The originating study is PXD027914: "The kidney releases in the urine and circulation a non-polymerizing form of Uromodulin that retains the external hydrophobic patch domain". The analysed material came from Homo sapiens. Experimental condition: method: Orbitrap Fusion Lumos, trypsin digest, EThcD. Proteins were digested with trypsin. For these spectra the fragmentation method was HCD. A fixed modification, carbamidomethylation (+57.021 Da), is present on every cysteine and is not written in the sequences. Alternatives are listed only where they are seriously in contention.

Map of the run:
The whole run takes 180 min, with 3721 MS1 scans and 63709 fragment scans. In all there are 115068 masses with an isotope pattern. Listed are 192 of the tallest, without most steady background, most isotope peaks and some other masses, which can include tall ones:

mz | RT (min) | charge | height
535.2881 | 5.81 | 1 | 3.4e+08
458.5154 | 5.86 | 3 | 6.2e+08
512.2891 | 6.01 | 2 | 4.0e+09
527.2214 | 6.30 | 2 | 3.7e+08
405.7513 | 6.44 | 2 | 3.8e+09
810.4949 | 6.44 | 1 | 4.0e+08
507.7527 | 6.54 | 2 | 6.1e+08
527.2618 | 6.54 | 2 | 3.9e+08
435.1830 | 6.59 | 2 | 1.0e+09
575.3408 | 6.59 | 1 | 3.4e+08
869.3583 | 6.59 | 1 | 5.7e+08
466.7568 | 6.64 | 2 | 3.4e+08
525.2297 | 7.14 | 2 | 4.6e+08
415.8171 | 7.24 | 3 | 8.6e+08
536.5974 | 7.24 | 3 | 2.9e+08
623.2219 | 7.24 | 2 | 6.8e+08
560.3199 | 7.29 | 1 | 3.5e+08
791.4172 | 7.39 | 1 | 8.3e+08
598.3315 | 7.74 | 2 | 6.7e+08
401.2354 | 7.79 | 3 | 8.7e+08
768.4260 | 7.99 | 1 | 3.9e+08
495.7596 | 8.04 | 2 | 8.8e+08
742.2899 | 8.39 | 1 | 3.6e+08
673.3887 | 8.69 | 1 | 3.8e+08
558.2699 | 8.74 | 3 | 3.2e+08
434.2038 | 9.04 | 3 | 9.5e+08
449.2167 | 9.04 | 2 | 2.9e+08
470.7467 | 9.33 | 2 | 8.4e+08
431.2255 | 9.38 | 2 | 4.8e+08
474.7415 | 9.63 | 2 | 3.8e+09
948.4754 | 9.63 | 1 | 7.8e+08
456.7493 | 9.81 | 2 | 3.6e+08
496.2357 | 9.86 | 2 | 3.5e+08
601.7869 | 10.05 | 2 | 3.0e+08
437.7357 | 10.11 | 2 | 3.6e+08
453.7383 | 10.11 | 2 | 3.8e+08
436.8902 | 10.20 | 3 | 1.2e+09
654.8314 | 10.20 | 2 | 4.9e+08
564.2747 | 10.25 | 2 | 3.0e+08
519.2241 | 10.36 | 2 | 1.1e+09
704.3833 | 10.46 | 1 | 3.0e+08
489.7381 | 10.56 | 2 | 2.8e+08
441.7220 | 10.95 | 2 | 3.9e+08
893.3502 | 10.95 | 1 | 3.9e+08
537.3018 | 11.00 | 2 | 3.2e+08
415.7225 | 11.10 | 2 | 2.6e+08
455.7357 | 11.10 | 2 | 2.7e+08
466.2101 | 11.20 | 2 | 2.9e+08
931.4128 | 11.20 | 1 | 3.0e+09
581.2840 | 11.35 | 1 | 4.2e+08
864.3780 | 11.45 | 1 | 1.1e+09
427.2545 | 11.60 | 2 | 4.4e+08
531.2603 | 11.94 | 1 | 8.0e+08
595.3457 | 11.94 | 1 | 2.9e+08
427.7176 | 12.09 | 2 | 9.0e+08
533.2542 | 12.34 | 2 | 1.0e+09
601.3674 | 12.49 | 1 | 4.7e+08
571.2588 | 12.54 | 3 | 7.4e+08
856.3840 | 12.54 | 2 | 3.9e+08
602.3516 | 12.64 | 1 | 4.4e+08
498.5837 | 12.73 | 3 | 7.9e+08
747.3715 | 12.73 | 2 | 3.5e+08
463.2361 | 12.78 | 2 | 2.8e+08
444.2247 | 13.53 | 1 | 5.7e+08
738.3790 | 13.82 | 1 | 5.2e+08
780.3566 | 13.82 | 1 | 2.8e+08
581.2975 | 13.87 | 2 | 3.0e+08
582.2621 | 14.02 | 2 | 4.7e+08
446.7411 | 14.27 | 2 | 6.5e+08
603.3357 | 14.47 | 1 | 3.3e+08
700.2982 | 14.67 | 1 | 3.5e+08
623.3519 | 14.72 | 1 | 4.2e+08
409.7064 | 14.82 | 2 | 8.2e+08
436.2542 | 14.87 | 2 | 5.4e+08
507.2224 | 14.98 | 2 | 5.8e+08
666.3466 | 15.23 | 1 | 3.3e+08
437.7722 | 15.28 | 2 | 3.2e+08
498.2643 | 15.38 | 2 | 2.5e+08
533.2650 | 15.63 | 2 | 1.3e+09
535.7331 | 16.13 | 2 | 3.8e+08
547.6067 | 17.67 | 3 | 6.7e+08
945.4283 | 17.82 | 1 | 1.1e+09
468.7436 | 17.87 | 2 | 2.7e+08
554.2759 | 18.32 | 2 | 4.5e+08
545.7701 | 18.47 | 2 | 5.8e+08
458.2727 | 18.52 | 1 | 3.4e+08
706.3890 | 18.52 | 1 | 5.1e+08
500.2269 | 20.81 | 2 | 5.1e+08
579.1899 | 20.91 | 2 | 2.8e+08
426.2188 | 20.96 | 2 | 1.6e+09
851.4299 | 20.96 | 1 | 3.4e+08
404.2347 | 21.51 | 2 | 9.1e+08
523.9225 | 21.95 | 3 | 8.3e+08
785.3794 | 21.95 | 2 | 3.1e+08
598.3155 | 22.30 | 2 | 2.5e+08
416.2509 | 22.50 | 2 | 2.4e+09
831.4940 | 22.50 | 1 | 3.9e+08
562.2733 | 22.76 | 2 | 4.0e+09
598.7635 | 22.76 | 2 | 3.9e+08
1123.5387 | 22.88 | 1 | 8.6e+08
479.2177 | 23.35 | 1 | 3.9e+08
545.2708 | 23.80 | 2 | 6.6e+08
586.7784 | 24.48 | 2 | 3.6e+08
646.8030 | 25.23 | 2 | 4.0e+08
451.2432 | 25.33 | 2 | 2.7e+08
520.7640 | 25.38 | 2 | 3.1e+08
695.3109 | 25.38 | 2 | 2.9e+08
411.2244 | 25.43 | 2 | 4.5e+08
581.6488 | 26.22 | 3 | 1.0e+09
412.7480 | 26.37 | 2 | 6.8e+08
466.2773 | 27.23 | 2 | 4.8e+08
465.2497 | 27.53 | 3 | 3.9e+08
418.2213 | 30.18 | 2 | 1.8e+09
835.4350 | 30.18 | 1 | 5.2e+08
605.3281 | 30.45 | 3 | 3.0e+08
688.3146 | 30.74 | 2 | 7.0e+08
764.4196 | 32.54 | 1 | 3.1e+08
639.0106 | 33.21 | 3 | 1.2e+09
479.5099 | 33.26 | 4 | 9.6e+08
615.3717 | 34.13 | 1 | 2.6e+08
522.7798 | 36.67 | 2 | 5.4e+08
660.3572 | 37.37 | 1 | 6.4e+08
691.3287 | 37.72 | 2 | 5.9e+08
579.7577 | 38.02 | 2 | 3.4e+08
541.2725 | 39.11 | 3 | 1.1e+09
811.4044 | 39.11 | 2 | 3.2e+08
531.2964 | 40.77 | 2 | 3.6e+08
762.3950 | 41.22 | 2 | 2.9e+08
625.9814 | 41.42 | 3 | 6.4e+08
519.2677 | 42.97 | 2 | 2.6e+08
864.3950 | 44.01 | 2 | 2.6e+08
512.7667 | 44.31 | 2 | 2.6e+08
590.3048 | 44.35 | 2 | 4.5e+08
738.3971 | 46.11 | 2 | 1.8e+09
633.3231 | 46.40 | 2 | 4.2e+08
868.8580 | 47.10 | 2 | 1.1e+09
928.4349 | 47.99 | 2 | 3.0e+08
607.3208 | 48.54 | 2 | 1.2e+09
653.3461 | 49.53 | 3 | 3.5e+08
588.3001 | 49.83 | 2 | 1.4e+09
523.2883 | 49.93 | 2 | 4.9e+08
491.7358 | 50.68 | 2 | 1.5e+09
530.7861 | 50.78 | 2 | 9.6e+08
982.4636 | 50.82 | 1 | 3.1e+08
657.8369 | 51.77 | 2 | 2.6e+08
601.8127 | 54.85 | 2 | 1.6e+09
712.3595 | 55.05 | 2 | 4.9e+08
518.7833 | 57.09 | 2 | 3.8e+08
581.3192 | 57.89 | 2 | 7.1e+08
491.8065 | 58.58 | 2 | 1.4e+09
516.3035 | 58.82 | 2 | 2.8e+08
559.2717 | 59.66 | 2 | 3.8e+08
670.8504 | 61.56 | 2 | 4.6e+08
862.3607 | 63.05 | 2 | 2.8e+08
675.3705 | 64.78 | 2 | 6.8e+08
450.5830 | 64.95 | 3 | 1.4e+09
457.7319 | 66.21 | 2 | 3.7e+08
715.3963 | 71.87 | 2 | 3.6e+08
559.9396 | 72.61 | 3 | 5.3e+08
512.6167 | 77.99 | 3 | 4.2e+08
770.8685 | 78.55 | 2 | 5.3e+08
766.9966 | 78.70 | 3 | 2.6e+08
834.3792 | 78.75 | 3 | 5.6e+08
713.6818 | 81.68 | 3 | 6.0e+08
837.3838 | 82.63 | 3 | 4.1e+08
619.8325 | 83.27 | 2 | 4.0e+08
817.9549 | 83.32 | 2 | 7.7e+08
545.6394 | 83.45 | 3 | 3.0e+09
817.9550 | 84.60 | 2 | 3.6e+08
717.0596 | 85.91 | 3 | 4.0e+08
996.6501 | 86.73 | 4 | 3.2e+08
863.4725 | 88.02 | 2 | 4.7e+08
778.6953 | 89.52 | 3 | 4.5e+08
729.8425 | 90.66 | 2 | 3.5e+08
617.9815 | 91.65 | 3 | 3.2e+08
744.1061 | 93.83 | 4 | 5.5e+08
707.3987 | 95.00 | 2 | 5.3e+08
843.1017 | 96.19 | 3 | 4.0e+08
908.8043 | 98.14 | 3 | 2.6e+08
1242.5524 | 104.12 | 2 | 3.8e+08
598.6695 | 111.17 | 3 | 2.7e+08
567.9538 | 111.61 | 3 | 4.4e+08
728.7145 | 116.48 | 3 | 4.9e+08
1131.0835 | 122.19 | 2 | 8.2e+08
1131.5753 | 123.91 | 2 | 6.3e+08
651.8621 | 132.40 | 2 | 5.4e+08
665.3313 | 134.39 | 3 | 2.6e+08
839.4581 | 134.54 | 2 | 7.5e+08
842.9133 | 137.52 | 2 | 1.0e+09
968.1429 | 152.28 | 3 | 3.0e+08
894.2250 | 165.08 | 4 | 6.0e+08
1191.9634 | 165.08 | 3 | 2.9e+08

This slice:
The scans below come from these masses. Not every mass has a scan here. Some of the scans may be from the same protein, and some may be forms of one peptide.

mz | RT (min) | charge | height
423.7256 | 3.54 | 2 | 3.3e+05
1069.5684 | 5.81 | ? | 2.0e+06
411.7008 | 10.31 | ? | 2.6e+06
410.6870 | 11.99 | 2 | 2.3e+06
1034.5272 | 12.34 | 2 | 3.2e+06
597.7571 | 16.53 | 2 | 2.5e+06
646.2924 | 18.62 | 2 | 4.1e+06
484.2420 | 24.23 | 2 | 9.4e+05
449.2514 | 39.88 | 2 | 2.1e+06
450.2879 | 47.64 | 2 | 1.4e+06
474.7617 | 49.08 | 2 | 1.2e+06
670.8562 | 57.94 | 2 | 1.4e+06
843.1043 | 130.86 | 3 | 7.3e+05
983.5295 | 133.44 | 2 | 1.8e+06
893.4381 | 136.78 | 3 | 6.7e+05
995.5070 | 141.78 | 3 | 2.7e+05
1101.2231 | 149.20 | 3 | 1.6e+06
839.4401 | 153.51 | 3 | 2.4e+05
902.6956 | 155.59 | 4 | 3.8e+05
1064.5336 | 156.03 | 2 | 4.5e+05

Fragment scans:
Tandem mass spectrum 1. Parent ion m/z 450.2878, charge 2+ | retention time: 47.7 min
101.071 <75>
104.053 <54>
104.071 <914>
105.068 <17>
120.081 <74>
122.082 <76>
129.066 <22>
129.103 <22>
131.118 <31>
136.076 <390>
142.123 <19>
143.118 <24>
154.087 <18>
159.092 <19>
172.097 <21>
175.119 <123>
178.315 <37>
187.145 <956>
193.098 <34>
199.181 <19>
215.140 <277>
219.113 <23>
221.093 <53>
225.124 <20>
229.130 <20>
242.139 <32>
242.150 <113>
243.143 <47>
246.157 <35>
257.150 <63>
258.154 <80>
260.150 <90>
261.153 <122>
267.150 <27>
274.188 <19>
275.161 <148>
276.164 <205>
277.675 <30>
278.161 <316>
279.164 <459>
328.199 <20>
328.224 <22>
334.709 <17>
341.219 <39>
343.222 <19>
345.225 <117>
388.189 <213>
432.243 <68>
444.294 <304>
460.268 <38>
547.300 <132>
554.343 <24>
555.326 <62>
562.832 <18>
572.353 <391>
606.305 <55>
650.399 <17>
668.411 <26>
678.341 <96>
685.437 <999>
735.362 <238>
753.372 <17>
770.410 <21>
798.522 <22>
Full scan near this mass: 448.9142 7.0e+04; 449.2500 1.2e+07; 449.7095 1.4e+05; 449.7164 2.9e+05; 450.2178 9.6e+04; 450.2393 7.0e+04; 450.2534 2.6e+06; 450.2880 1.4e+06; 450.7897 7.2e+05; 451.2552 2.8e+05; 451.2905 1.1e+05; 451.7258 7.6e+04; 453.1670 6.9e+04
Annotation: y1 = 175.119, y2 = 246.157, y3 = 345.225, y4 = 444.294, y5 = 572.353, y6 = 685.437, y6^2 = 343.222, y7 = 798.522, b2 = 215.140, b3 = 328.224, y2-NH3 = 229.130, y3-NH3 = 328.199, y5-NH3 = 555.326, y6-NH3 = 668.411, y6-NH3^2 = 334.709, a2 = 187.145, internal LQ = 242.150, internal LQV = 341.219, Imm-Q = 101.071
Interpretation: TILQVVAR [firm]
Source protein: Protocadherin Fat 4 (FAT4, Q6V0I7)

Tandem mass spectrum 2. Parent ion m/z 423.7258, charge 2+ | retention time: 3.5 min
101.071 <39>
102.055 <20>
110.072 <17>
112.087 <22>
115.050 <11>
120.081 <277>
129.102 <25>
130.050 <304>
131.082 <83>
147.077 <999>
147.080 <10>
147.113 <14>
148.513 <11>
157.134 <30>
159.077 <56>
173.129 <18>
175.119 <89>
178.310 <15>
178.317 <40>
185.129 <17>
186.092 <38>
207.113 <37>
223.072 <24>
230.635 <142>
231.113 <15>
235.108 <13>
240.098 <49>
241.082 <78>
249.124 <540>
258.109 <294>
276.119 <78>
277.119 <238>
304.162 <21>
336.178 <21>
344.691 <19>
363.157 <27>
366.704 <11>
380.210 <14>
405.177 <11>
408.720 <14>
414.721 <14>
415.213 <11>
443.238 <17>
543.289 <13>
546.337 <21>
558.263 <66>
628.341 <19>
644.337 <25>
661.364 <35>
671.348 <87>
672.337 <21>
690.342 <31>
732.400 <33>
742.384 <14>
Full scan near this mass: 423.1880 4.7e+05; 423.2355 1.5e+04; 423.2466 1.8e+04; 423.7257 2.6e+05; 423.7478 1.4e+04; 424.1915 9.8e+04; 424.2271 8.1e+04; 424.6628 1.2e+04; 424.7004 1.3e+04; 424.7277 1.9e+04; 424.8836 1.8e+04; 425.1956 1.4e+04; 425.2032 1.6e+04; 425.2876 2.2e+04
Annotation: y1 = 175.119, y2 = 304.162, y5^2 = 344.691, y6^2 = 380.210, b2 = 159.077, b5 = 543.289, b6 = 672.337, y3-NH3 = 443.238, y4-NH3 = 558.263, y5-NH3 = 671.348, y5-NH3^2 = 336.178, y6-NH3 = 742.384, a2 = 131.082, a6 = 644.337, prec-H2O^2 = 414.721, prec-NH3^2 = 415.213, Imm-E = 102.055, Imm-R-NH3 = 112.087
Interpretation: SALDRER [tentative]
Source protein: Protocadherin Fat 4 (FAT4, Q6V0I7) (or a close relative), if the peptide is right

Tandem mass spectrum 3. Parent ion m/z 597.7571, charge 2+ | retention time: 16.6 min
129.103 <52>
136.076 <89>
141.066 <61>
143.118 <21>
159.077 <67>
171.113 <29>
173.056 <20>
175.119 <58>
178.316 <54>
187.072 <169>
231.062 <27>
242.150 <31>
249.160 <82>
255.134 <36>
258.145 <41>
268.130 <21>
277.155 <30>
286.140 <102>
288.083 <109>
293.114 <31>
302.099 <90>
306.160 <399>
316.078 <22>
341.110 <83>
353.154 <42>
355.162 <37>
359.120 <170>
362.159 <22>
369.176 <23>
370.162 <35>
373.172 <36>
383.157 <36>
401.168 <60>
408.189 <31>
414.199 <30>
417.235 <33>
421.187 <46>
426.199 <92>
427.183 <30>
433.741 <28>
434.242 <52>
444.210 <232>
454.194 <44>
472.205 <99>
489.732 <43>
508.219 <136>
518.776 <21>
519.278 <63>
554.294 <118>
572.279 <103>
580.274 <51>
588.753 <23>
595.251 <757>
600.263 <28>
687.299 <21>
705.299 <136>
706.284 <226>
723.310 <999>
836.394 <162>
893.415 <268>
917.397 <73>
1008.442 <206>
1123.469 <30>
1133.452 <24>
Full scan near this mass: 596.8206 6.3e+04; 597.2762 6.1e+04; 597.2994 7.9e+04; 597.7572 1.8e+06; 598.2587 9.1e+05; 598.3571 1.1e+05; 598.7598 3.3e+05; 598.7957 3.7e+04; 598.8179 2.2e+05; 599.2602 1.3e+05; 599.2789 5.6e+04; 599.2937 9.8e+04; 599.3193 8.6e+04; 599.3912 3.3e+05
Annotation: y1 = 175.119, y2 = 306.160, y3 = 421.187, y4 = 508.219, y5 = 595.251, y6 = 723.310, y6^2 = 362.159, y7 = 836.394, y8 = 893.415, y9 = 1008.442, y10 = 1123.469, b2 = 187.072, b3 = 302.099, b4 = 359.120, b5 = 472.205, b6 = 600.263, b7 = 687.299, y6-H2O = 705.299, y6-NH3 = 706.284, y6-H2O^2 = 353.154, b4-H2O = 341.110, b5-H2O = 454.194, a2 = 159.077, a5 = 444.210, prec-H2O^2 = 588.753, internal GL-CO = 143.118, internal GL = 171.113, internal DG = 173.056, internal DD = 231.062, internal LQ = 242.150, internal DGL = 286.140, internal DDG = 288.083, internal DDGL = 401.168, internal DGLQ = 414.199
Interpretation: ADDGLQSSDMR [firm]
Source protein: Protocadherin Fat 4 (FAT4, Q6V0I7)

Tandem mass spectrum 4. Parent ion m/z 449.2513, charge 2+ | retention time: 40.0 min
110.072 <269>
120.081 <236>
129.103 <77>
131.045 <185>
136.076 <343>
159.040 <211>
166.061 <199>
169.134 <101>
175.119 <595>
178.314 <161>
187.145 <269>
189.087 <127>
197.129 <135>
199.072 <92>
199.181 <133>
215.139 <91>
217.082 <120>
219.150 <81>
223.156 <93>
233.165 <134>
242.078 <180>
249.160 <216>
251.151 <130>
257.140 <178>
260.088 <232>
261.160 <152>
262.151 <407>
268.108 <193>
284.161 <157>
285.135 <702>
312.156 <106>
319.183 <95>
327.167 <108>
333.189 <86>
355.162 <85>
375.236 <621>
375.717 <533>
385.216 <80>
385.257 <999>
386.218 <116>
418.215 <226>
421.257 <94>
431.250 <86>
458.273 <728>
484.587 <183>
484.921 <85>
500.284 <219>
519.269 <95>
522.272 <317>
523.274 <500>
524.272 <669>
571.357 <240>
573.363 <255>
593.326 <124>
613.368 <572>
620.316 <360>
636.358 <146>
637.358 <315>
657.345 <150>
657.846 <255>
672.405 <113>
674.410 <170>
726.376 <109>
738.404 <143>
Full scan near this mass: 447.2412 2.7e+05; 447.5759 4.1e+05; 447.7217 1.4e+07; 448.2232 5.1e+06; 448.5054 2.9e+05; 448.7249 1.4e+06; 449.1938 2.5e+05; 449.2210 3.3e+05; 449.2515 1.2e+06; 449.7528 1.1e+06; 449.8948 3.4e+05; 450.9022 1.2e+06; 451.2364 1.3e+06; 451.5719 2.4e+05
Annotation: y1 = 175.119, y3 = 385.257, y4 = 500.284, y5 = 613.368, y6^2 = 375.717, b2 = 285.135, a2 = 257.140, Imm-H = 110.072, Imm-F = 120.081
Interpretation: FHIDPLR [fair]
Source protein: Protocadherin Fat 4 (FAT4, Q6V0I7), if the peptide is right

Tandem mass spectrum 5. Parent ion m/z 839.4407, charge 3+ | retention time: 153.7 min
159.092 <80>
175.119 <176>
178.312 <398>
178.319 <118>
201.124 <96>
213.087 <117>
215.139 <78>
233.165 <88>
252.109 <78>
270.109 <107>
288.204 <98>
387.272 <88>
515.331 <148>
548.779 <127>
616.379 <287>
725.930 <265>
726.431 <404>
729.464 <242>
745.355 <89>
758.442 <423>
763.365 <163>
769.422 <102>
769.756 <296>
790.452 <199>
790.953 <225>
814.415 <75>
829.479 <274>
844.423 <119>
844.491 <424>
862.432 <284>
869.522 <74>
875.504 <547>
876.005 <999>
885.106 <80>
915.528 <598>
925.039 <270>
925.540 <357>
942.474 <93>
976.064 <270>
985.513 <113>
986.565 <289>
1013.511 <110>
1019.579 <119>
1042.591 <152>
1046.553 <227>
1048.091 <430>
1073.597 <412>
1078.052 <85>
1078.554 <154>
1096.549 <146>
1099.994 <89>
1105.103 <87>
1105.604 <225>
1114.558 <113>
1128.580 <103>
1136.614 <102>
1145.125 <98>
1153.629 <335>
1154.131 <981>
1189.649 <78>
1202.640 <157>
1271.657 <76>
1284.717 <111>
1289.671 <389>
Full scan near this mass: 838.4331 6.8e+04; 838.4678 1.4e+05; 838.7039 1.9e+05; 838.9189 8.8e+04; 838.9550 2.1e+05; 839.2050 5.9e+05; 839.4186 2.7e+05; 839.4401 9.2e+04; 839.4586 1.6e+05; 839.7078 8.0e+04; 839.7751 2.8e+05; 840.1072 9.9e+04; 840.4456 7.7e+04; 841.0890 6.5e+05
Annotation: y1 = 175.119, y2 = 288.204, y3 = 387.272, y4 = 515.331, y5 = 616.379, y6 = 729.464, y7 = 844.491, y8 = 915.528, y9 = 986.565, y10 = 1073.597, y11 = 1202.640, y12 = 1289.671, y20^2 = 1128.580, b6 = 814.415, b7 = 942.474, b8 = 1013.511, b9 = 1114.558, y12-H2O = 1271.657, b9-H2O = 1096.549, b9-H2O^2 = 548.779, a2 = 233.165, a8 = 985.513
Interpretation: FLKDFYQATISESAAN(+0.98)LTQVLR [firm]
Source protein: Protocadherin Fat 4 (FAT4, Q6V0I7)

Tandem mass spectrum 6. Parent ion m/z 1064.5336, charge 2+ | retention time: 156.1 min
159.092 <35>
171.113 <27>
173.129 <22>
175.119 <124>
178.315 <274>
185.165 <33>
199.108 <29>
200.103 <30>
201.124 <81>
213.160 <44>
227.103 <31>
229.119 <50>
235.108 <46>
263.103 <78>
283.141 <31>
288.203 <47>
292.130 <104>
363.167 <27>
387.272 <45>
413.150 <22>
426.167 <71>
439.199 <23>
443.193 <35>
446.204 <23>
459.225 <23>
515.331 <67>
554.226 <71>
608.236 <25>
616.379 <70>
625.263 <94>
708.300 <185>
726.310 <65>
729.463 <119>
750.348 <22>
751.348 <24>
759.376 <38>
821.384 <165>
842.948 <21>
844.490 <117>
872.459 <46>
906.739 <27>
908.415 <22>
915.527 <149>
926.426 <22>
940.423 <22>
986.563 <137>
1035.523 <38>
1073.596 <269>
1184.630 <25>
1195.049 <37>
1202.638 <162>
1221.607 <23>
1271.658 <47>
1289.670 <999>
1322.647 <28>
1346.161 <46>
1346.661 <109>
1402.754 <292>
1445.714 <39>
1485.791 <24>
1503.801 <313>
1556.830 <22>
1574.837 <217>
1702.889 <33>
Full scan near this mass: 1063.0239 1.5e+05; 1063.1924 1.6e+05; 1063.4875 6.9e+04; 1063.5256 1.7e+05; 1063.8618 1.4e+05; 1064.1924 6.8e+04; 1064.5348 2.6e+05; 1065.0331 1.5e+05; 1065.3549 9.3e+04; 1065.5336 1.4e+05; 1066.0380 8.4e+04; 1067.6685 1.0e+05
Against scan 5, this peptide measures about 388.25 Da lighter. The peaks in common include that scan's y5, y6, y7, y8, y9, y10, y11 and y12. Shifted by that mass: scan 5's b6 to 426.167 (b3 here), b7 to 554.226 (b4 here), b8 to 625.263 (b5 here), b9 to 726.310 (b6 here).
Annotation: y1 = 175.119, y2 = 288.203, y3 = 387.272, y4 = 515.331, y5 = 616.379, y6 = 729.463, y7 = 844.490, y8 = 915.527, y9 = 986.563, y10 = 1073.596, y11 = 1202.638, y12 = 1289.670, y13 = 1402.754, y14 = 1503.801, y15 = 1574.837, y16 = 1702.889, b2 = 263.103, b3 = 426.167, b4 = 554.226, b5 = 625.263, b6 = 726.310, b8 = 926.426, y11-H2O = 1184.630, y12-H2O = 1271.658, y14-H2O = 1485.791, y15-H2O = 1556.830, y16-H2O^2 = 842.948, b5-NH3 = 608.236, b6-H2O = 708.300, b7-H2O = 821.384, b8-H2O = 908.415, a2 = 235.108, internal IS-CO = 173.129, internal VL-CO = 185.165, internal QA = 200.103, internal IS = 201.124, internal VL = 213.160, internal N(+0.98)L = 229.119, internal YQ = 292.130, internal YQA = 363.167, internal FYQ = 439.199
Interpretation: DFYQATISESAAN(+0.98)LTQVLR [firm]
Source protein: Protocadherin Fat 4 (FAT4, Q6V0I7)

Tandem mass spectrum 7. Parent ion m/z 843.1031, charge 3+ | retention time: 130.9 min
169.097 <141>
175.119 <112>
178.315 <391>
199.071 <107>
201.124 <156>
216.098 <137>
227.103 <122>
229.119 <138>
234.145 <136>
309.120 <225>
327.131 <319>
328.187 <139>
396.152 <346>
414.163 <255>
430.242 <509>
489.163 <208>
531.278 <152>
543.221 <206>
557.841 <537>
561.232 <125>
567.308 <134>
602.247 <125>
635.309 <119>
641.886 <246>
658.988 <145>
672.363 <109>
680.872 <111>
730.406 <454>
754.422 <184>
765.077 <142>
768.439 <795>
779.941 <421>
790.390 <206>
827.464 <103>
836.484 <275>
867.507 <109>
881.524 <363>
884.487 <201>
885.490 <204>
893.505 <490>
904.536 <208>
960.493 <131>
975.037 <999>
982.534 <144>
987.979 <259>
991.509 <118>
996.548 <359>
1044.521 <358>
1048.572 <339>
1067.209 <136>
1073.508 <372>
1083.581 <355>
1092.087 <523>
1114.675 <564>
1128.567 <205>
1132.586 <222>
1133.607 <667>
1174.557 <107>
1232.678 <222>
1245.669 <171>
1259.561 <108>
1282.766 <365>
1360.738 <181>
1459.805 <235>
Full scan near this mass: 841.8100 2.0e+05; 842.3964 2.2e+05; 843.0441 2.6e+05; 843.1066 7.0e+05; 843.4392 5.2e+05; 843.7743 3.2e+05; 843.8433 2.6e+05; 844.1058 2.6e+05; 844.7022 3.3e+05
Annotation: y1 = 175.119, y4 = 430.242, y7 = 768.439, y8 = 881.524, y9 = 996.548, y10 = 1133.607, y10^2 = 567.308, y11 = 1232.678, y12 = 1360.738, y12^2 = 680.872, y13 = 1459.805, y13^2 = 730.406, y14^2 = 779.941, y15^2 = 836.484, y16^2 = 893.505, y17^2 = 975.037, y18^2 = 1048.572, y19^2 = 1092.087, y12-NH3^2 = 672.363, y19-NH3^2 = 1083.581, b2-H2O = 199.071, b3-H2O = 327.131, b4-H2O = 414.163, b5-H2O = 561.232, internal PA = 169.097, internal DL-CO = 201.124, internal SQ = 216.098, internal DL = 229.119
Interpretation: ESQSFYNLVVQVHDLPQIPASR [firm]
Source protein: Protocadherin Fat 4 (FAT4, Q6V0I7)

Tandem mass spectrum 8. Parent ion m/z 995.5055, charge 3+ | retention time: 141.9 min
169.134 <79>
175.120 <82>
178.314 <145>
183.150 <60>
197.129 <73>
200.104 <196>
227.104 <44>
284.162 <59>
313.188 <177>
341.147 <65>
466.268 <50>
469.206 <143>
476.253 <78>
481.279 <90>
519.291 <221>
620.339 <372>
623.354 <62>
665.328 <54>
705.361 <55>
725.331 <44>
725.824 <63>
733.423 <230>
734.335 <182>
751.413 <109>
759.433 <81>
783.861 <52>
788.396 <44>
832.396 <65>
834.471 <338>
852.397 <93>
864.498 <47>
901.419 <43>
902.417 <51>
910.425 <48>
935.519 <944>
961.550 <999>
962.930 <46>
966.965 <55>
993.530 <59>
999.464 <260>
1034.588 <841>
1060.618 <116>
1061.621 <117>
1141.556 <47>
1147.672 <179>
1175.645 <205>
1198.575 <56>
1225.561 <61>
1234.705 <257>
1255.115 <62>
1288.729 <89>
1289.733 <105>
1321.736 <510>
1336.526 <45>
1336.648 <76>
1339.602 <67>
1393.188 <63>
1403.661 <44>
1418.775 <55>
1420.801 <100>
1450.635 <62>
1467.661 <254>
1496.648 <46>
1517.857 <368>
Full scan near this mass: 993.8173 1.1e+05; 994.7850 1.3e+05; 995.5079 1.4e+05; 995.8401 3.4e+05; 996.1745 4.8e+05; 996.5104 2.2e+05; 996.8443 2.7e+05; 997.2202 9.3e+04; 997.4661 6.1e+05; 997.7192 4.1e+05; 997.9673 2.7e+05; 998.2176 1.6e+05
Annotation: y1 = 175.120, y5 = 519.291, y6 = 620.339, y7 = 733.423, y8 = 834.471, y9 = 935.519, y10 = 1034.588, y11 = 1147.672, y12 = 1234.705, y13 = 1321.736, y14 = 1420.801, y15 = 1517.857, y15^2 = 759.433, y19^2 = 993.530, y25^2 = 1393.188, b6 = 705.361, b7 = 852.397, b8 = 999.464, b10 = 1225.561, b11 = 1339.602, b12 = 1467.661, b12^2 = 734.335, b14^2 = 832.396, b7-CH4SO = 788.396, b12-CH4SO = 1403.661, b12-NH3 = 1450.635, b12-H2O^2 = 725.331, b12-NH3^2 = 725.824, b16-H2O^2 = 910.425, b17-H2O^2 = 966.965, internal PV-CO = 169.134, internal PV = 197.129, internal PE = 227.104, internal PVS = 284.162, internal PEN = 341.147, internal PENQ = 469.206, internal PENQPV = 665.328
Interpretation: AKEQTFM(+15.99)FPENQPVSSLVTTITGSSLR [firm]
Source protein: Protocadherin Fat 4 (FAT4, Q6V0I7)

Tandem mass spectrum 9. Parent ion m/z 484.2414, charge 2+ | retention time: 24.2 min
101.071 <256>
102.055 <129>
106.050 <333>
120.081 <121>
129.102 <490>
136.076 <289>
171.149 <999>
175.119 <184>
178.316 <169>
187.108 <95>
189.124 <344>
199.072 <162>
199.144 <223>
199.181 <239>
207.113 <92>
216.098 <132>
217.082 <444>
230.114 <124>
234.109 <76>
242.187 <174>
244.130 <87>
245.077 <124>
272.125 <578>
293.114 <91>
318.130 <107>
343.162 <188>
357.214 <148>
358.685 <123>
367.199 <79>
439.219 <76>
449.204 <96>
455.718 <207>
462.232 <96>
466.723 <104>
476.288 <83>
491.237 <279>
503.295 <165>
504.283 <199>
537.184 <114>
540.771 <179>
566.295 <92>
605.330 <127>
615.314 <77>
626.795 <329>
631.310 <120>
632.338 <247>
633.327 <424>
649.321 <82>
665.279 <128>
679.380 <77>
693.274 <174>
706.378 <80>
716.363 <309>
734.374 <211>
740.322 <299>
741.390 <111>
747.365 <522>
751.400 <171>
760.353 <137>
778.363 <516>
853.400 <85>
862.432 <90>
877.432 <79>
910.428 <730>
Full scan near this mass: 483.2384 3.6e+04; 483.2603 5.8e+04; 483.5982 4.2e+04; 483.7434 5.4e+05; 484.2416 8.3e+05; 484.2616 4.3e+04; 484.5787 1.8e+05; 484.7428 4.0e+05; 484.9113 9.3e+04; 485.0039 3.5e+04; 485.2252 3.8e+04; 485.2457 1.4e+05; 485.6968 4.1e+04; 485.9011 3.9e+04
Annotation: y1 = 106.050, y2 = 234.109, b2 = 242.187, b3 = 357.214, b4 = 504.283, b5 = 633.327, b6 = 734.374, b7 = 862.432, y2-H2O = 216.098, y2-NH3 = 217.082, y3-NH3 = 318.130, b4-NH3^2 = 244.130, b5-H2O = 615.314, b6-H2O = 716.363, b6-H2O^2 = 358.685, a4 = 476.288, a5 = 605.330, a6 = 706.378, Imm-Q = 101.071, Imm-E = 102.055, Imm-F = 120.081
Interpretation: KLDFETQS [firm]
Source protein: Protocadherin Fat 4 (FAT4, Q6V0I7)

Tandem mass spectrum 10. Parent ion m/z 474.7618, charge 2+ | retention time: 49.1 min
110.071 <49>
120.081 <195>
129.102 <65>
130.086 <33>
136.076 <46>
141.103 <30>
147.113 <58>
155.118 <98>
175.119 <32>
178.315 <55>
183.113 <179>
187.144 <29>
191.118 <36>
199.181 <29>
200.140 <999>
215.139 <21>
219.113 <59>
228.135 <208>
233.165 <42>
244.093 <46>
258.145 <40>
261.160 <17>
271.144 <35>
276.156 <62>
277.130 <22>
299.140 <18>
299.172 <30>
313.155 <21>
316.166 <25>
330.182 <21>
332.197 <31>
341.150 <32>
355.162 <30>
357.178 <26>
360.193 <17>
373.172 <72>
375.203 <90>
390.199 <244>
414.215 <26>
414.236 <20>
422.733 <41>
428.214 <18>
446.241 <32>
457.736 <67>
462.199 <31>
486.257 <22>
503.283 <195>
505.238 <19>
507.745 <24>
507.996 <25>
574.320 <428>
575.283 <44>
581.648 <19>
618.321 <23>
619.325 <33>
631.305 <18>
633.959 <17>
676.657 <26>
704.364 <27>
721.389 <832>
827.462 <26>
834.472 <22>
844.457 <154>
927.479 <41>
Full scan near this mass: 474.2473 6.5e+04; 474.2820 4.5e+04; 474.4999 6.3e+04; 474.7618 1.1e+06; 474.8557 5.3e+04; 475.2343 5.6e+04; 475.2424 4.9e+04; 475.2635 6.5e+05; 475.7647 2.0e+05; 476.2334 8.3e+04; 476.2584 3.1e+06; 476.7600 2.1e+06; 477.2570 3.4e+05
Annotation: y1 = 147.113, y2 = 276.156, y3 = 390.199, y4 = 503.283, y5 = 574.320, y6 = 721.389, y7 = 834.472, b2 = 228.135, b3 = 375.203, b4 = 446.241, y1-H2O = 129.102, y1-NH3 = 130.086, y2-H2O = 258.145, y3-NH3 = 373.172, y4-NH3 = 486.257, y6-NH3 = 704.364, a2 = 200.140, internal FA-CO = 191.118, internal FA = 219.113, internal LF-CO = 233.165, internal NE = 244.093, internal LF = 261.160, internal AIN = 299.172, internal LFA = 332.197, internal INE = 357.178, internal AINE = 428.214, Imm-F = 120.081
Interpretation: NLFAINEK [firm]
Source protein: Protocadherin Fat 4 (FAT4, Q6V0I7)

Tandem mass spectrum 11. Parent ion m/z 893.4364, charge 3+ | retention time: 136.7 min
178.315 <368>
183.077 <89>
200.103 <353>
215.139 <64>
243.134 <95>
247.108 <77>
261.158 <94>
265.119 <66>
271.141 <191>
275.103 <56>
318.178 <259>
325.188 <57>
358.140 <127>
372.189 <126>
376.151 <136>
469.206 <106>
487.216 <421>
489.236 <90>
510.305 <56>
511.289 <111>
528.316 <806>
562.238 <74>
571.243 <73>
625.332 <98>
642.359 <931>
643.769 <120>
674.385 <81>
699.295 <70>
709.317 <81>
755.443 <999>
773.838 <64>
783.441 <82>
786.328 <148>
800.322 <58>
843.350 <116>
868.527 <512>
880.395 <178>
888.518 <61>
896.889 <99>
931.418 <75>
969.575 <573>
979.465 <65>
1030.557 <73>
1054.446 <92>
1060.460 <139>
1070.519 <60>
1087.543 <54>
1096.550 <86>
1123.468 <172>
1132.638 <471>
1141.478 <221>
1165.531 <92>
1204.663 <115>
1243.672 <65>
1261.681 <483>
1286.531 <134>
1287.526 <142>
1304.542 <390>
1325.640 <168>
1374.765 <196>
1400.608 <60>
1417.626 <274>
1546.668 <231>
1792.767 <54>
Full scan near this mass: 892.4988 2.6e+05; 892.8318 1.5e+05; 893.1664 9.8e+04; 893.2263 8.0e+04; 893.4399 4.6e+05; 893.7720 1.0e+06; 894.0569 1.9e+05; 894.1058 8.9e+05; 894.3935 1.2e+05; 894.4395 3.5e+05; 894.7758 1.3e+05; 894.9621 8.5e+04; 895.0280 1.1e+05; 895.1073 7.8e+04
Annotation: y2 = 261.158, y3 = 318.178, y5 = 528.316, y6 = 642.359, y7 = 755.443, y8 = 868.527, y9 = 969.575, y10 = 1132.638, y11 = 1261.681, y12 = 1374.765, y20^2 = 1096.550, b2 = 200.103, b3 = 271.141, b4 = 372.189, b5 = 487.216, b7 = 699.295, b8 = 786.328, b9 = 843.350, b11 = 1054.446, b12 = 1141.478, b13 = 1304.542, b14 = 1417.626, b15 = 1546.668, y5-NH3 = 511.289, y6-NH3 = 625.332, y11-H2O = 1243.672, y20-H2O^2 = 1087.543, b2-NH3 = 183.077, b5-H2O = 469.206, b12-H2O = 1123.468, b13-H2O = 1286.531, b13-NH3 = 1287.526, b14-NH3 = 1400.608, b17-H2O = 1792.767, internal TL = 215.139, internal IE = 243.134, internal YT-H2O = 247.108, internal YT = 265.119, internal LNP = 325.188
Interpretation: AQATDPDSGPNSYIEYTLLNPLGNK [firm]
Source protein: Protocadherin Fat 4 (FAT4, Q6V0I7)

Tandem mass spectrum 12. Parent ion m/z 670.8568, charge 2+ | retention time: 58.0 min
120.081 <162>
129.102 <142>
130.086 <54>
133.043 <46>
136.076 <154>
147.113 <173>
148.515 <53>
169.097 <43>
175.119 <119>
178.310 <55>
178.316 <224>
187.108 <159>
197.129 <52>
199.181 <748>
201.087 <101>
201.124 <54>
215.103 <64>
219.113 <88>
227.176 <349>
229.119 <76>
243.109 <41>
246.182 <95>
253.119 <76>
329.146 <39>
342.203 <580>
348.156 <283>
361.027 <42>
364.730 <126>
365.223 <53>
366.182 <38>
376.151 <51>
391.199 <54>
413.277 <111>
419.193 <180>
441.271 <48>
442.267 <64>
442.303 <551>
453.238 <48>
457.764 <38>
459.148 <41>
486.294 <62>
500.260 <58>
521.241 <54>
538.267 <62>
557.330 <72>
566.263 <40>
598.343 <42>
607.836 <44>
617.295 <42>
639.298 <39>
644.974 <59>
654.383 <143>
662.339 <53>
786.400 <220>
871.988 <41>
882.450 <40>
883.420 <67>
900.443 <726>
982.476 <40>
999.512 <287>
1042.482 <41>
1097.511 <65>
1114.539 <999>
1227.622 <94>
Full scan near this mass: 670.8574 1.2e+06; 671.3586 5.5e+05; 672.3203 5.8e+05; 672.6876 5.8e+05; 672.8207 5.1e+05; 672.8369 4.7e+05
Annotation: y1 = 147.113, y2 = 246.182, y4 = 442.303, y5 = 557.330, y7 = 786.400, y8 = 900.443, y9 = 999.512, y9^2 = 500.260, y10 = 1114.539, y11 = 1227.622, b2 = 227.176, b3 = 342.203, b4 = 441.271, y1-H2O = 129.102, y1-NH3 = 130.086, y8-NH3 = 883.420, y9-NH3 = 982.476, y10-NH3 = 1097.511, a2 = 199.181, a4 = 413.277, prec-NH3^2 = 662.339, internal DV-CO = 187.108, internal PV = 197.129, internal LD-CO = 201.124, internal DV = 215.103, internal LD = 229.119, internal DVN = 329.146, internal NDND = 459.148
Interpretation: LLDVNDNDPVVK [firm]
Source protein: Protocadherin Fat 4 (FAT4, Q6V0I7)

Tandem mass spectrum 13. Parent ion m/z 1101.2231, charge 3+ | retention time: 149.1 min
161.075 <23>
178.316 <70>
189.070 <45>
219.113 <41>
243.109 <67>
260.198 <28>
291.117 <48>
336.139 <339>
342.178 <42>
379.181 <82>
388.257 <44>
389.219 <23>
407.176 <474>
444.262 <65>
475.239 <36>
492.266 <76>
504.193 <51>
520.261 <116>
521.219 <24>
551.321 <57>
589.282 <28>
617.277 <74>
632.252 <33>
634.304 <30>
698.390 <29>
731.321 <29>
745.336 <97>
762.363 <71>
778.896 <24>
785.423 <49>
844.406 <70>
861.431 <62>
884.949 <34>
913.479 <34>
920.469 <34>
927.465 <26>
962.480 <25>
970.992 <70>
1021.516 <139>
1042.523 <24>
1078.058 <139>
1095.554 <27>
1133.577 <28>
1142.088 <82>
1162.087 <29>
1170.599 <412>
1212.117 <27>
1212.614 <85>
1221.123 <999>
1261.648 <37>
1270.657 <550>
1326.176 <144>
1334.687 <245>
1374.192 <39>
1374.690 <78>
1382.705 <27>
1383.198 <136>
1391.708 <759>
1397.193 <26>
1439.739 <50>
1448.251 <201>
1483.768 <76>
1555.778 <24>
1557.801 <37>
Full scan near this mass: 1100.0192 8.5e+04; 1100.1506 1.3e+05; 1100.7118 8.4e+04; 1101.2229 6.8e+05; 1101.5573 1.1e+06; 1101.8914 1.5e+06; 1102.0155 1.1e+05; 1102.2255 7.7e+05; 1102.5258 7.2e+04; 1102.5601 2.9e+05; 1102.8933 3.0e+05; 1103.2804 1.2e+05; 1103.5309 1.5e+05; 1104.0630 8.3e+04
Annotation: y2 = 260.198, y3 = 388.257, y4 = 551.321, y5 = 698.390, y6 = 785.423, y7 = 913.479, y8 = 1042.523, y12 = 1555.778, y14^2 = 884.949, y15^2 = 920.469, y16^2 = 970.992, y17^2 = 1021.516, y18^2 = 1078.058, y19^2 = 1142.088, y20^2 = 1170.599, y21^2 = 1221.123, y22^2 = 1270.657, y23^2 = 1334.687, y24^2 = 1391.708, y25^2 = 1448.251, y26^2 = 1483.768, b2 = 189.070, b3 = 336.139, b4 = 407.176, b5 = 520.261, b6 = 634.304, b7 = 762.363, b8 = 861.431, b9 = 962.480, y19-NH3^2 = 1133.577, y20-NH3^2 = 1162.087, y21-H2O^2 = 1212.117, y21-NH3^2 = 1212.614, y22-H2O^2 = 1261.648, y23-NH3^2 = 1326.176, y24-H2O^2 = 1382.705, y24-NH3^2 = 1383.198, y25-NH3^2 = 1439.739, b6-NH3 = 617.277, b7-NH3 = 745.336, b8-NH3 = 844.406, a2 = 161.075, a4 = 379.181, a5 = 492.266, prec-NH3^3 = 1095.554, internal FA = 219.113, internal NQ = 243.109, internal NQV = 342.178
Interpretation: GMFAINQVTGQLTTANVIDREEQSFYQLK [firm]
Source protein: Protocadherin Fat 4 (FAT4, Q6V0I7)

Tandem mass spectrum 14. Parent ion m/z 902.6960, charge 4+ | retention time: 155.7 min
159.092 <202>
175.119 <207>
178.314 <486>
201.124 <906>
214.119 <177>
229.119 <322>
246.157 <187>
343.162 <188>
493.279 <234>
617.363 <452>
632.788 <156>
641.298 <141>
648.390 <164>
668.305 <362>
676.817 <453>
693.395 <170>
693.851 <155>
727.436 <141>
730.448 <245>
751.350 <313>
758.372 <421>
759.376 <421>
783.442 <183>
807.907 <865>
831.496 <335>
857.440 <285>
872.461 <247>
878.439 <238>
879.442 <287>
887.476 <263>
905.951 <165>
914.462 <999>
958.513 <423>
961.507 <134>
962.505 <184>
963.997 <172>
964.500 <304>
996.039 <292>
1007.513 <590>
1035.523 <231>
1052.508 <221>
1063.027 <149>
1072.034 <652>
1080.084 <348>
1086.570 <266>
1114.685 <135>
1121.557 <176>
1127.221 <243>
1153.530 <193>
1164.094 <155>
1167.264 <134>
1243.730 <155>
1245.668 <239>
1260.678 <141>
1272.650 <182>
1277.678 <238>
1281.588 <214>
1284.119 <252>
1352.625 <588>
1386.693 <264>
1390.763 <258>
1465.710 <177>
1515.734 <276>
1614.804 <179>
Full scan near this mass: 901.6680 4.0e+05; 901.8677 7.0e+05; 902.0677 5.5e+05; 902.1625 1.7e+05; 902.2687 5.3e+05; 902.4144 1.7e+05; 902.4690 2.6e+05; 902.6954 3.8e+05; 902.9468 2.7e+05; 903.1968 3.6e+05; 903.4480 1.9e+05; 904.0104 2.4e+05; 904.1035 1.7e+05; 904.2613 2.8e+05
Annotation: y4 = 493.279, y6 = 693.395, y8 = 887.476, y9 = 958.513, y10 = 1086.570, y11 = 1272.650, y12 = 1386.693, y12^2 = 693.851, y13 = 1515.734, y13^2 = 758.372, y14 = 1614.804, y14^2 = 807.907, y15^2 = 857.440, y16^2 = 914.462, y17^2 = 963.997, y18^2 = 1007.513, y19^2 = 1072.034, y21^2 = 1164.094, y30^3 = 1127.221, b2 = 229.119, b3 = 343.162, b10 = 1153.530, b11 = 1281.588, b11^2 = 641.298, b12 = 1352.625, b12^2 = 676.817, b13 = 1465.710, y16-NH3^2 = 905.951, y19-H2O^2 = 1063.027, b11-NH3^2 = 632.788, b12-NH3^2 = 668.305, a2 = 201.124, internal VN = 214.119, Imm-W = 159.092, y17^2+i = 964.500
Interpretation: DLNDNSPHFLQAIESVNVVENWQAGHSIFQAK [firm]
Source protein: Protocadherin Fat 4 (FAT4, Q6V0I7)

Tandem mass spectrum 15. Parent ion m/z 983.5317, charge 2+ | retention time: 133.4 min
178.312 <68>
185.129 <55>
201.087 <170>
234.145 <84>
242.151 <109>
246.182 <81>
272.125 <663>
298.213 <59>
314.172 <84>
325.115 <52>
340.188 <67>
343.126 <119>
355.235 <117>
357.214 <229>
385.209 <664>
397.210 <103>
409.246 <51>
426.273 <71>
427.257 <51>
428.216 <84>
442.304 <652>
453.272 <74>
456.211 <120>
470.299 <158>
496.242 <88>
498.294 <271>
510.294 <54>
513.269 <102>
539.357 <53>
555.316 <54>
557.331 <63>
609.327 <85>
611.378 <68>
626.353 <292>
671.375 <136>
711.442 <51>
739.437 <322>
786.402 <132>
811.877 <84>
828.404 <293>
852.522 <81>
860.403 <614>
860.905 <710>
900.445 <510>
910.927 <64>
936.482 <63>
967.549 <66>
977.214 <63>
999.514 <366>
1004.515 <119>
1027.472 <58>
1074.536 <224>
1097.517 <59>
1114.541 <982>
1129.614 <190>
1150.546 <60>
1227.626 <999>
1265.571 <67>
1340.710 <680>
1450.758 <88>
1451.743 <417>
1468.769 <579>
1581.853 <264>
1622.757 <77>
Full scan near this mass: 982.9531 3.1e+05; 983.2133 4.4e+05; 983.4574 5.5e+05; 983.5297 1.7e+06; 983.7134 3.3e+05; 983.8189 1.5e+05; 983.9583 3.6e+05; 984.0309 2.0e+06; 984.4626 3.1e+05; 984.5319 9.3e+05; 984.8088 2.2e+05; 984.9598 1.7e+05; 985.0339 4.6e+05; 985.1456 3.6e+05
Compared with scan 12, this peptide measures about 625.35 Da heavier. Shared peaks include scan 12's y2, y4, y5, y7, y8, y9, y10 and y11. Moved by the same mass: scan 12's b2 to 852.522 (b8 here), b3 to 967.549 (b9 here).
Annotation: y2 = 246.182, y4 = 442.304, y5 = 557.331, y6 = 671.375, y7 = 786.402, y8 = 900.445, y9 = 999.514, y10 = 1114.541, y11 = 1227.626, y12 = 1340.710, y13 = 1468.769, y14 = 1581.853, b2 = 201.087, b3 = 272.125, b4 = 385.209, b5 = 498.294, b6 = 626.353, b7 = 739.437, b8 = 852.522, b9 = 967.549, y10-NH3 = 1097.517, y13-H2O = 1450.758, y13-NH3 = 1451.743, b6-NH3 = 609.327, a4 = 357.214, a5 = 470.299, a7 = 711.442, internal AL = 185.129, internal IQ = 242.151, internal ALI = 298.213, internal EAL = 314.172, internal LIQ = 355.235, internal ALIQ = 426.273, internal EALI = 427.257
Interpretation: AEALIQLLDVNDNDPVVK [firm]
Source protein: Protocadherin Fat 4 (FAT4, Q6V0I7)

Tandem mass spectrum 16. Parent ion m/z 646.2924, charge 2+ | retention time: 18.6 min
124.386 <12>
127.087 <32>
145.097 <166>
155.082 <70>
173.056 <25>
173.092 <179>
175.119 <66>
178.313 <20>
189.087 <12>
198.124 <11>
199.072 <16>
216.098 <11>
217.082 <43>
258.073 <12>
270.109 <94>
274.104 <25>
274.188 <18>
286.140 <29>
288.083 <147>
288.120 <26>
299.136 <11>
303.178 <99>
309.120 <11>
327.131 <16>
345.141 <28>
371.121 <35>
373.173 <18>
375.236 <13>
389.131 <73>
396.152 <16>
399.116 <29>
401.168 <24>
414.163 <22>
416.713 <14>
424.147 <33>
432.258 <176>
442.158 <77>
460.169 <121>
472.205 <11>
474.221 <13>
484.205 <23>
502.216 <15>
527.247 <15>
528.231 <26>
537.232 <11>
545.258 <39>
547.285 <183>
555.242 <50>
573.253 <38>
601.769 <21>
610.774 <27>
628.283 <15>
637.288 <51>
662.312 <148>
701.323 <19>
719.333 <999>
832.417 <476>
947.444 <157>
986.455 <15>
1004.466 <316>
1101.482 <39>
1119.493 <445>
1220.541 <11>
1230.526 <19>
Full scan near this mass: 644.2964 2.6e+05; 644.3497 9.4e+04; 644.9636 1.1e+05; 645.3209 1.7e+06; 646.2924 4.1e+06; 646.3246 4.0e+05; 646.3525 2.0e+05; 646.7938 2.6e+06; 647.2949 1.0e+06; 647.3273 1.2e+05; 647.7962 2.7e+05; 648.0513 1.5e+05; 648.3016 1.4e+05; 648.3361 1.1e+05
Annotation: y1 = 175.119, y2 = 274.188, y3 = 375.236, y4 = 432.258, y5 = 547.285, y6 = 662.312, y7 = 719.333, y8 = 832.417, y8^2 = 416.713, y9 = 947.444, y9^2 = 474.221, y10 = 1004.466, y11 = 1119.493, y12 = 1220.541, y12^2 = 610.774, b2 = 173.092, b3 = 288.120, b4 = 345.141, b5 = 460.169, b6 = 573.253, y7-H2O = 701.323, y10-H2O = 986.455, y11-H2O = 1101.482, y12-H2O^2 = 601.769, b2-H2O = 155.082, b3-H2O = 270.109, b4-H2O = 327.131, b5-H2O = 442.158, b6-H2O = 555.242, a2 = 145.097, a6 = 545.258, prec-H2O^2 = 637.288, internal DG = 173.056, internal TD-CO = 189.087, internal TD-H2O = 199.072, internal TD = 217.082, internal TDG = 274.104, internal GDL = 286.140, internal DGD = 288.083, internal N(+0.98)GTV = 373.173, internal TDGD = 389.131, internal DGDL = 401.168
Interpretation: ATDGDLGDN(+0.98)GTVR [firm]
Source protein: Protocadherin Fat 4 (FAT4, Q6V0I7)

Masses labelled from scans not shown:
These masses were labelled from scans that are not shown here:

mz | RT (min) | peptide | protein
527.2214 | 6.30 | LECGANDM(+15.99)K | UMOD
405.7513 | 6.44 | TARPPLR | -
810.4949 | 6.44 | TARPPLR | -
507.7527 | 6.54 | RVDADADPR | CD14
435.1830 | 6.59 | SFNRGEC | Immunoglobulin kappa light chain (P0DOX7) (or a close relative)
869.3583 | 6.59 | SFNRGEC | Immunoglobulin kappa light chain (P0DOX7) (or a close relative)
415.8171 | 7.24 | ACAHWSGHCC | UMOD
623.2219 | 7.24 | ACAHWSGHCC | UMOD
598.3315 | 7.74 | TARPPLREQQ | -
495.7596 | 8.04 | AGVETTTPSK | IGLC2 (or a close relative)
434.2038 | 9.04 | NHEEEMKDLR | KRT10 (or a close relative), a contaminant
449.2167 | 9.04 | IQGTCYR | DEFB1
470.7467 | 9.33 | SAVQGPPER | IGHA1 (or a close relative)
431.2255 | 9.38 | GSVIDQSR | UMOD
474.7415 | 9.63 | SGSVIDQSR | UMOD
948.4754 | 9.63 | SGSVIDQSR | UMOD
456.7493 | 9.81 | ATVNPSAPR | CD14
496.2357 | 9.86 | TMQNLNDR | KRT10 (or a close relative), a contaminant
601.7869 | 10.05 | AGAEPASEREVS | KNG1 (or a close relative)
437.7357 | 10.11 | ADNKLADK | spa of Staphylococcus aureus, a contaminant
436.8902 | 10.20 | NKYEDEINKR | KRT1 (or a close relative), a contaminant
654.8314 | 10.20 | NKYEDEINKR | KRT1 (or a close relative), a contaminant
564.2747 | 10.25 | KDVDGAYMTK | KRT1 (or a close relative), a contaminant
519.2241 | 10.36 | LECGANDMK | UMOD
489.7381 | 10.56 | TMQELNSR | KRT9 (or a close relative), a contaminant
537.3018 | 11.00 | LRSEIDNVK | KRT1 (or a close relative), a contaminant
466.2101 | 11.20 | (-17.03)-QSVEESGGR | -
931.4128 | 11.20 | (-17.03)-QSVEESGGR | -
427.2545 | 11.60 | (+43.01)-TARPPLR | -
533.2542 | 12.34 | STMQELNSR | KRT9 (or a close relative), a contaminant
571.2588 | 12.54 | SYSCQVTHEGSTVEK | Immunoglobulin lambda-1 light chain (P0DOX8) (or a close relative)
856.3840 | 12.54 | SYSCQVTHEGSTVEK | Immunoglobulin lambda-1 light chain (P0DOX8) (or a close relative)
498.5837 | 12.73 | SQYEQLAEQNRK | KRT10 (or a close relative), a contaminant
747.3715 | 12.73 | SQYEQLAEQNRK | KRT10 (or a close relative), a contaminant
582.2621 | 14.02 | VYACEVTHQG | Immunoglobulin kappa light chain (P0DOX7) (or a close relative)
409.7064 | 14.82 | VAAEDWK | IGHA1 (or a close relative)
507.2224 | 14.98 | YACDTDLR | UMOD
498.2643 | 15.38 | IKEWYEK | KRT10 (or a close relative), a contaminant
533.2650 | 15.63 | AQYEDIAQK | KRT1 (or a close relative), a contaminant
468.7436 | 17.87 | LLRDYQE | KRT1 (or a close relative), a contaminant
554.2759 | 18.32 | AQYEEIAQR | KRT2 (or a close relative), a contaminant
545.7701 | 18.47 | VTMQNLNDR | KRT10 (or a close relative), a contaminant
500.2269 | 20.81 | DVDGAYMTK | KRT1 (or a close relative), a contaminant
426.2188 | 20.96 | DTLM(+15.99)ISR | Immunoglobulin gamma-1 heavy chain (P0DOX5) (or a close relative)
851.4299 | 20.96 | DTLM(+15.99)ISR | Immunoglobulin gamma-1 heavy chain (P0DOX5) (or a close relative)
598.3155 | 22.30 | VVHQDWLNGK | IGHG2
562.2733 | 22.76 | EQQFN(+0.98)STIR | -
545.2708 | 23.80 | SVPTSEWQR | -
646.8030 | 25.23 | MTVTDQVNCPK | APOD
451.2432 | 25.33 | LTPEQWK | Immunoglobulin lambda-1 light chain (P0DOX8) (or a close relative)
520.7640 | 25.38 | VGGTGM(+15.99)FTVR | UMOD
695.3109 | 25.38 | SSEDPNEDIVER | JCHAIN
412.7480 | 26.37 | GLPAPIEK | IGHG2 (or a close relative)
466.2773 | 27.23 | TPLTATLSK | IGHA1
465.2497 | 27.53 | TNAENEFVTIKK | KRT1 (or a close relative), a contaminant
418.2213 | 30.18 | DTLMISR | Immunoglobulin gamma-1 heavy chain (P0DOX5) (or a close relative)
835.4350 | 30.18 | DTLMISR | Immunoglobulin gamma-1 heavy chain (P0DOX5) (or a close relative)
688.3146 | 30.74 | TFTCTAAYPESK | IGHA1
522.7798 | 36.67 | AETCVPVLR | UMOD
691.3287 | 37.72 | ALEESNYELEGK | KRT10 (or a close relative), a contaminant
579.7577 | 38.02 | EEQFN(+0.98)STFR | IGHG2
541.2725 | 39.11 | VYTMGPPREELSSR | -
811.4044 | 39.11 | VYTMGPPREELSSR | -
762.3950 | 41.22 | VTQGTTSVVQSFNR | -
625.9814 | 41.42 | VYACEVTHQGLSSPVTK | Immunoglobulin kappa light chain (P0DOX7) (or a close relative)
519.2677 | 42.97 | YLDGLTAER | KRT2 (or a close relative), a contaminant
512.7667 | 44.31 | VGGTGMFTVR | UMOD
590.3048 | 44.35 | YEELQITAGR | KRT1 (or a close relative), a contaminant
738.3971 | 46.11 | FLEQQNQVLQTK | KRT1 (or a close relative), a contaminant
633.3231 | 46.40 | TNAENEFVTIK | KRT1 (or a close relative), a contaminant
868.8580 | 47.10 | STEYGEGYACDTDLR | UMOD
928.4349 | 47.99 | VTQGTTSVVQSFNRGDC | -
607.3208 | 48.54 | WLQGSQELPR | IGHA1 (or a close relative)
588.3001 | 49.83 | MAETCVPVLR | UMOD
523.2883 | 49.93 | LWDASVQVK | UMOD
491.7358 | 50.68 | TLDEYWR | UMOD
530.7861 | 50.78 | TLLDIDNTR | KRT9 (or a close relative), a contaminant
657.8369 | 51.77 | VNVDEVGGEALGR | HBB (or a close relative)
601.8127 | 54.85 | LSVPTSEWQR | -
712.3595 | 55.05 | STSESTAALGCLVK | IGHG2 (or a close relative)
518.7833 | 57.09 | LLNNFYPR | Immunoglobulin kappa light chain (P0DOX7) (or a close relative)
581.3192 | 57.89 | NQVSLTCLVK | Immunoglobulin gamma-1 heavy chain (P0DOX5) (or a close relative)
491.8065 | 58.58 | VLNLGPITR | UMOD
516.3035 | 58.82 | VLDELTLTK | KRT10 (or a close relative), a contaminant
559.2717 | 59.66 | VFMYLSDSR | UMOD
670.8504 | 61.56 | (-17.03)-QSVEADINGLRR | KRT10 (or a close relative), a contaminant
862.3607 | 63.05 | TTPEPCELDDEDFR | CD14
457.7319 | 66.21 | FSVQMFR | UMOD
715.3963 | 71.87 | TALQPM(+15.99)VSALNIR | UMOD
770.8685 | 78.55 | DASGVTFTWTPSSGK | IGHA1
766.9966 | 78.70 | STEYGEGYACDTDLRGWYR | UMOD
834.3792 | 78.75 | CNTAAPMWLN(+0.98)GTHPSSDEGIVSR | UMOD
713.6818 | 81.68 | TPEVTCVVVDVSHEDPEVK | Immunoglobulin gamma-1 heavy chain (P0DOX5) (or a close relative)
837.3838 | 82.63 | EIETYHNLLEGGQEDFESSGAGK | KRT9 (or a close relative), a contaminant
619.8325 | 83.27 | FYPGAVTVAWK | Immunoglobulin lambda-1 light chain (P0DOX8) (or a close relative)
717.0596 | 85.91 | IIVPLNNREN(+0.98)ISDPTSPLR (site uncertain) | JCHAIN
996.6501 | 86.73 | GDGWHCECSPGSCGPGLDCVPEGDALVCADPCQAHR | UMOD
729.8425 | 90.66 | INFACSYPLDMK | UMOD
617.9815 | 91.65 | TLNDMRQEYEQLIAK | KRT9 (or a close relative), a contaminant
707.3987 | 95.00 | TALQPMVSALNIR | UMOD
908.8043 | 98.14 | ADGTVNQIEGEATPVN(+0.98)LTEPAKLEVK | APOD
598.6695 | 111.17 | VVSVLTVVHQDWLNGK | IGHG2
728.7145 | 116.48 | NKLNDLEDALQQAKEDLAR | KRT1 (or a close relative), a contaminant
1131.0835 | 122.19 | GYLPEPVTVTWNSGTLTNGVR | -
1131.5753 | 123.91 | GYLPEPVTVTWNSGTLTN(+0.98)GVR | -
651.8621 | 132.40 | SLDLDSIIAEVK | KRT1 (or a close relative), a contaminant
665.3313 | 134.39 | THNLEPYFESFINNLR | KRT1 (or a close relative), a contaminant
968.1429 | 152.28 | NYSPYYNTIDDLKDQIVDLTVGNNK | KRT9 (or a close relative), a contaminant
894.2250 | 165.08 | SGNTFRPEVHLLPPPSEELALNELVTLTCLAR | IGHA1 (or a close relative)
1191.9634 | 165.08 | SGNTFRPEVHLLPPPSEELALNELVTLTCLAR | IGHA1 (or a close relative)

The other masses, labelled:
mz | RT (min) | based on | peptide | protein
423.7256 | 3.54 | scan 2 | SALDRER (uncertain) | FAT4 (or a close relative), if the peptide is right
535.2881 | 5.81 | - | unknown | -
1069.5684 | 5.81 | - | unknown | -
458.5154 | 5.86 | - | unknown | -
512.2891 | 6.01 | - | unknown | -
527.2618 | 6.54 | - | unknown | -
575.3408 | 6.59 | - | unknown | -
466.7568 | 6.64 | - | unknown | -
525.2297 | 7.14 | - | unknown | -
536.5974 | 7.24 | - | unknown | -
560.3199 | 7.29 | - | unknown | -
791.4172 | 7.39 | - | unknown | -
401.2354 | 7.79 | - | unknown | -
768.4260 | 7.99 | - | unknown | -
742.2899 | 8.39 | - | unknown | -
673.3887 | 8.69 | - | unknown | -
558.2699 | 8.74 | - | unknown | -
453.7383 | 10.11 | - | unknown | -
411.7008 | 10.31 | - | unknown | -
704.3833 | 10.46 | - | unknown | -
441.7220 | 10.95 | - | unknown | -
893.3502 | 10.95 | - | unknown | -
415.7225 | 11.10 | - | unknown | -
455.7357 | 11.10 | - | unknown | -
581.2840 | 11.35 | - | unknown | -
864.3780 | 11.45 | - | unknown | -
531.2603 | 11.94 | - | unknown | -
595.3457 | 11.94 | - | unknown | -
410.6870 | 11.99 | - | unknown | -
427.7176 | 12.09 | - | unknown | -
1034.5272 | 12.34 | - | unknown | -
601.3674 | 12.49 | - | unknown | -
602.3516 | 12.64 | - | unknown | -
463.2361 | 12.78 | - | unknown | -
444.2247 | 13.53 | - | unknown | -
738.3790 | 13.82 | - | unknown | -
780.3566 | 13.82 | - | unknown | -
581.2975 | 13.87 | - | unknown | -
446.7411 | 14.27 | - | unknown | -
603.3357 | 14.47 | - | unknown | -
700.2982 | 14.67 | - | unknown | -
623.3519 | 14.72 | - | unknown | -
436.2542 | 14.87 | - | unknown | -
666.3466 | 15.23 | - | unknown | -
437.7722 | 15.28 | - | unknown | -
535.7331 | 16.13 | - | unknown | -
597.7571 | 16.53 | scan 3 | ADDGLQSSDMR | FAT4
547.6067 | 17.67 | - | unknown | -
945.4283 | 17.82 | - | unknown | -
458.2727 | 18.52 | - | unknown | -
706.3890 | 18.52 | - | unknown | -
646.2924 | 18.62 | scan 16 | ATDGDLGDN(+0.98)GTVR | FAT4
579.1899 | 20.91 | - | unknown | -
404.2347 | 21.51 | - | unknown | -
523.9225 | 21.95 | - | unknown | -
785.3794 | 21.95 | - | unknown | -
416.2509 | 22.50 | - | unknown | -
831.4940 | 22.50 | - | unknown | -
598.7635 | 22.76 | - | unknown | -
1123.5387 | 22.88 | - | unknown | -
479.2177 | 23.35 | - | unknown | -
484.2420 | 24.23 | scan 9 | KLDFETQS | FAT4
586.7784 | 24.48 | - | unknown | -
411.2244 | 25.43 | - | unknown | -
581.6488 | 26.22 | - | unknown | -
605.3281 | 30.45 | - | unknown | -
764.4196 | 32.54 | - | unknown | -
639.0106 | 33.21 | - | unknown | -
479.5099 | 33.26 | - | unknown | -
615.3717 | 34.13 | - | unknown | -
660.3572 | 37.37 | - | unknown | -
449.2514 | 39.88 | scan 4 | FHIDPLR (uncertain) | FAT4, if the peptide is right
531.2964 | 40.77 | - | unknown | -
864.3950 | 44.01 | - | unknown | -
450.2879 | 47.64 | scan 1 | TILQVVAR | FAT4
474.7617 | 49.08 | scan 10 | NLFAINEK | FAT4
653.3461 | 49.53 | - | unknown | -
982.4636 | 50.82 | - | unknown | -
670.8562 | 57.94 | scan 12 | LLDVNDNDPVVK | FAT4
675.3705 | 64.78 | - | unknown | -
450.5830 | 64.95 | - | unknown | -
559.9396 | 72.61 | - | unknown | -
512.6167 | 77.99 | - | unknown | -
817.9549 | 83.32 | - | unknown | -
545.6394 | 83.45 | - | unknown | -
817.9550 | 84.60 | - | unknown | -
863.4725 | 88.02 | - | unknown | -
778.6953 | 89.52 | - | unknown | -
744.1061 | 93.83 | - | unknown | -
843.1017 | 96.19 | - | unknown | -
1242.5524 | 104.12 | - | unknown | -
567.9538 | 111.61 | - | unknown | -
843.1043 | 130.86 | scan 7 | ESQSFYNLVVQVHDLPQIPASR | FAT4
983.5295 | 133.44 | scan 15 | AEALIQLLDVNDNDPVVK | FAT4
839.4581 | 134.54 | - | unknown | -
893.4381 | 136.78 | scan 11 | AQATDPDSGPNSYIEYTLLNPLGNK | FAT4
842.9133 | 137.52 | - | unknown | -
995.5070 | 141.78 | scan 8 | AKEQTFM(+15.99)FPENQPVSSLVTTITGSSLR | FAT4
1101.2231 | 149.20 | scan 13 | GMFAINQVTGQLTTANVIDREEQSFYQLK | FAT4
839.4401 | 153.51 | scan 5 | FLKDFYQATISESAAN(+0.98)LTQVLR | FAT4
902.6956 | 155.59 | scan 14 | DLNDNSPHFLQAIESVNVVENWQAGHSIFQAK | FAT4
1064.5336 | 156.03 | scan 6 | DFYQATISESAAN(+0.98)LTQVLR | FAT4

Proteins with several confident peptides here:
- Scans 1, 3, 5, 6, 7, 8, 9, 10, 11, 12, 13, 14, 15 and 16: 14 peptides of Protocadherin Fat 4 (FAT4, Q6V0I7). These scans cover residues 337-354, 607-619, 837-865, 885-916, 938-945, 1210-1231, 1377-1384, 1816-1826, 2009-2030, 2072-2096, 2278-2285 and 2569-2595 of its 4981 residues. Scans 2 and 4 may belong here too.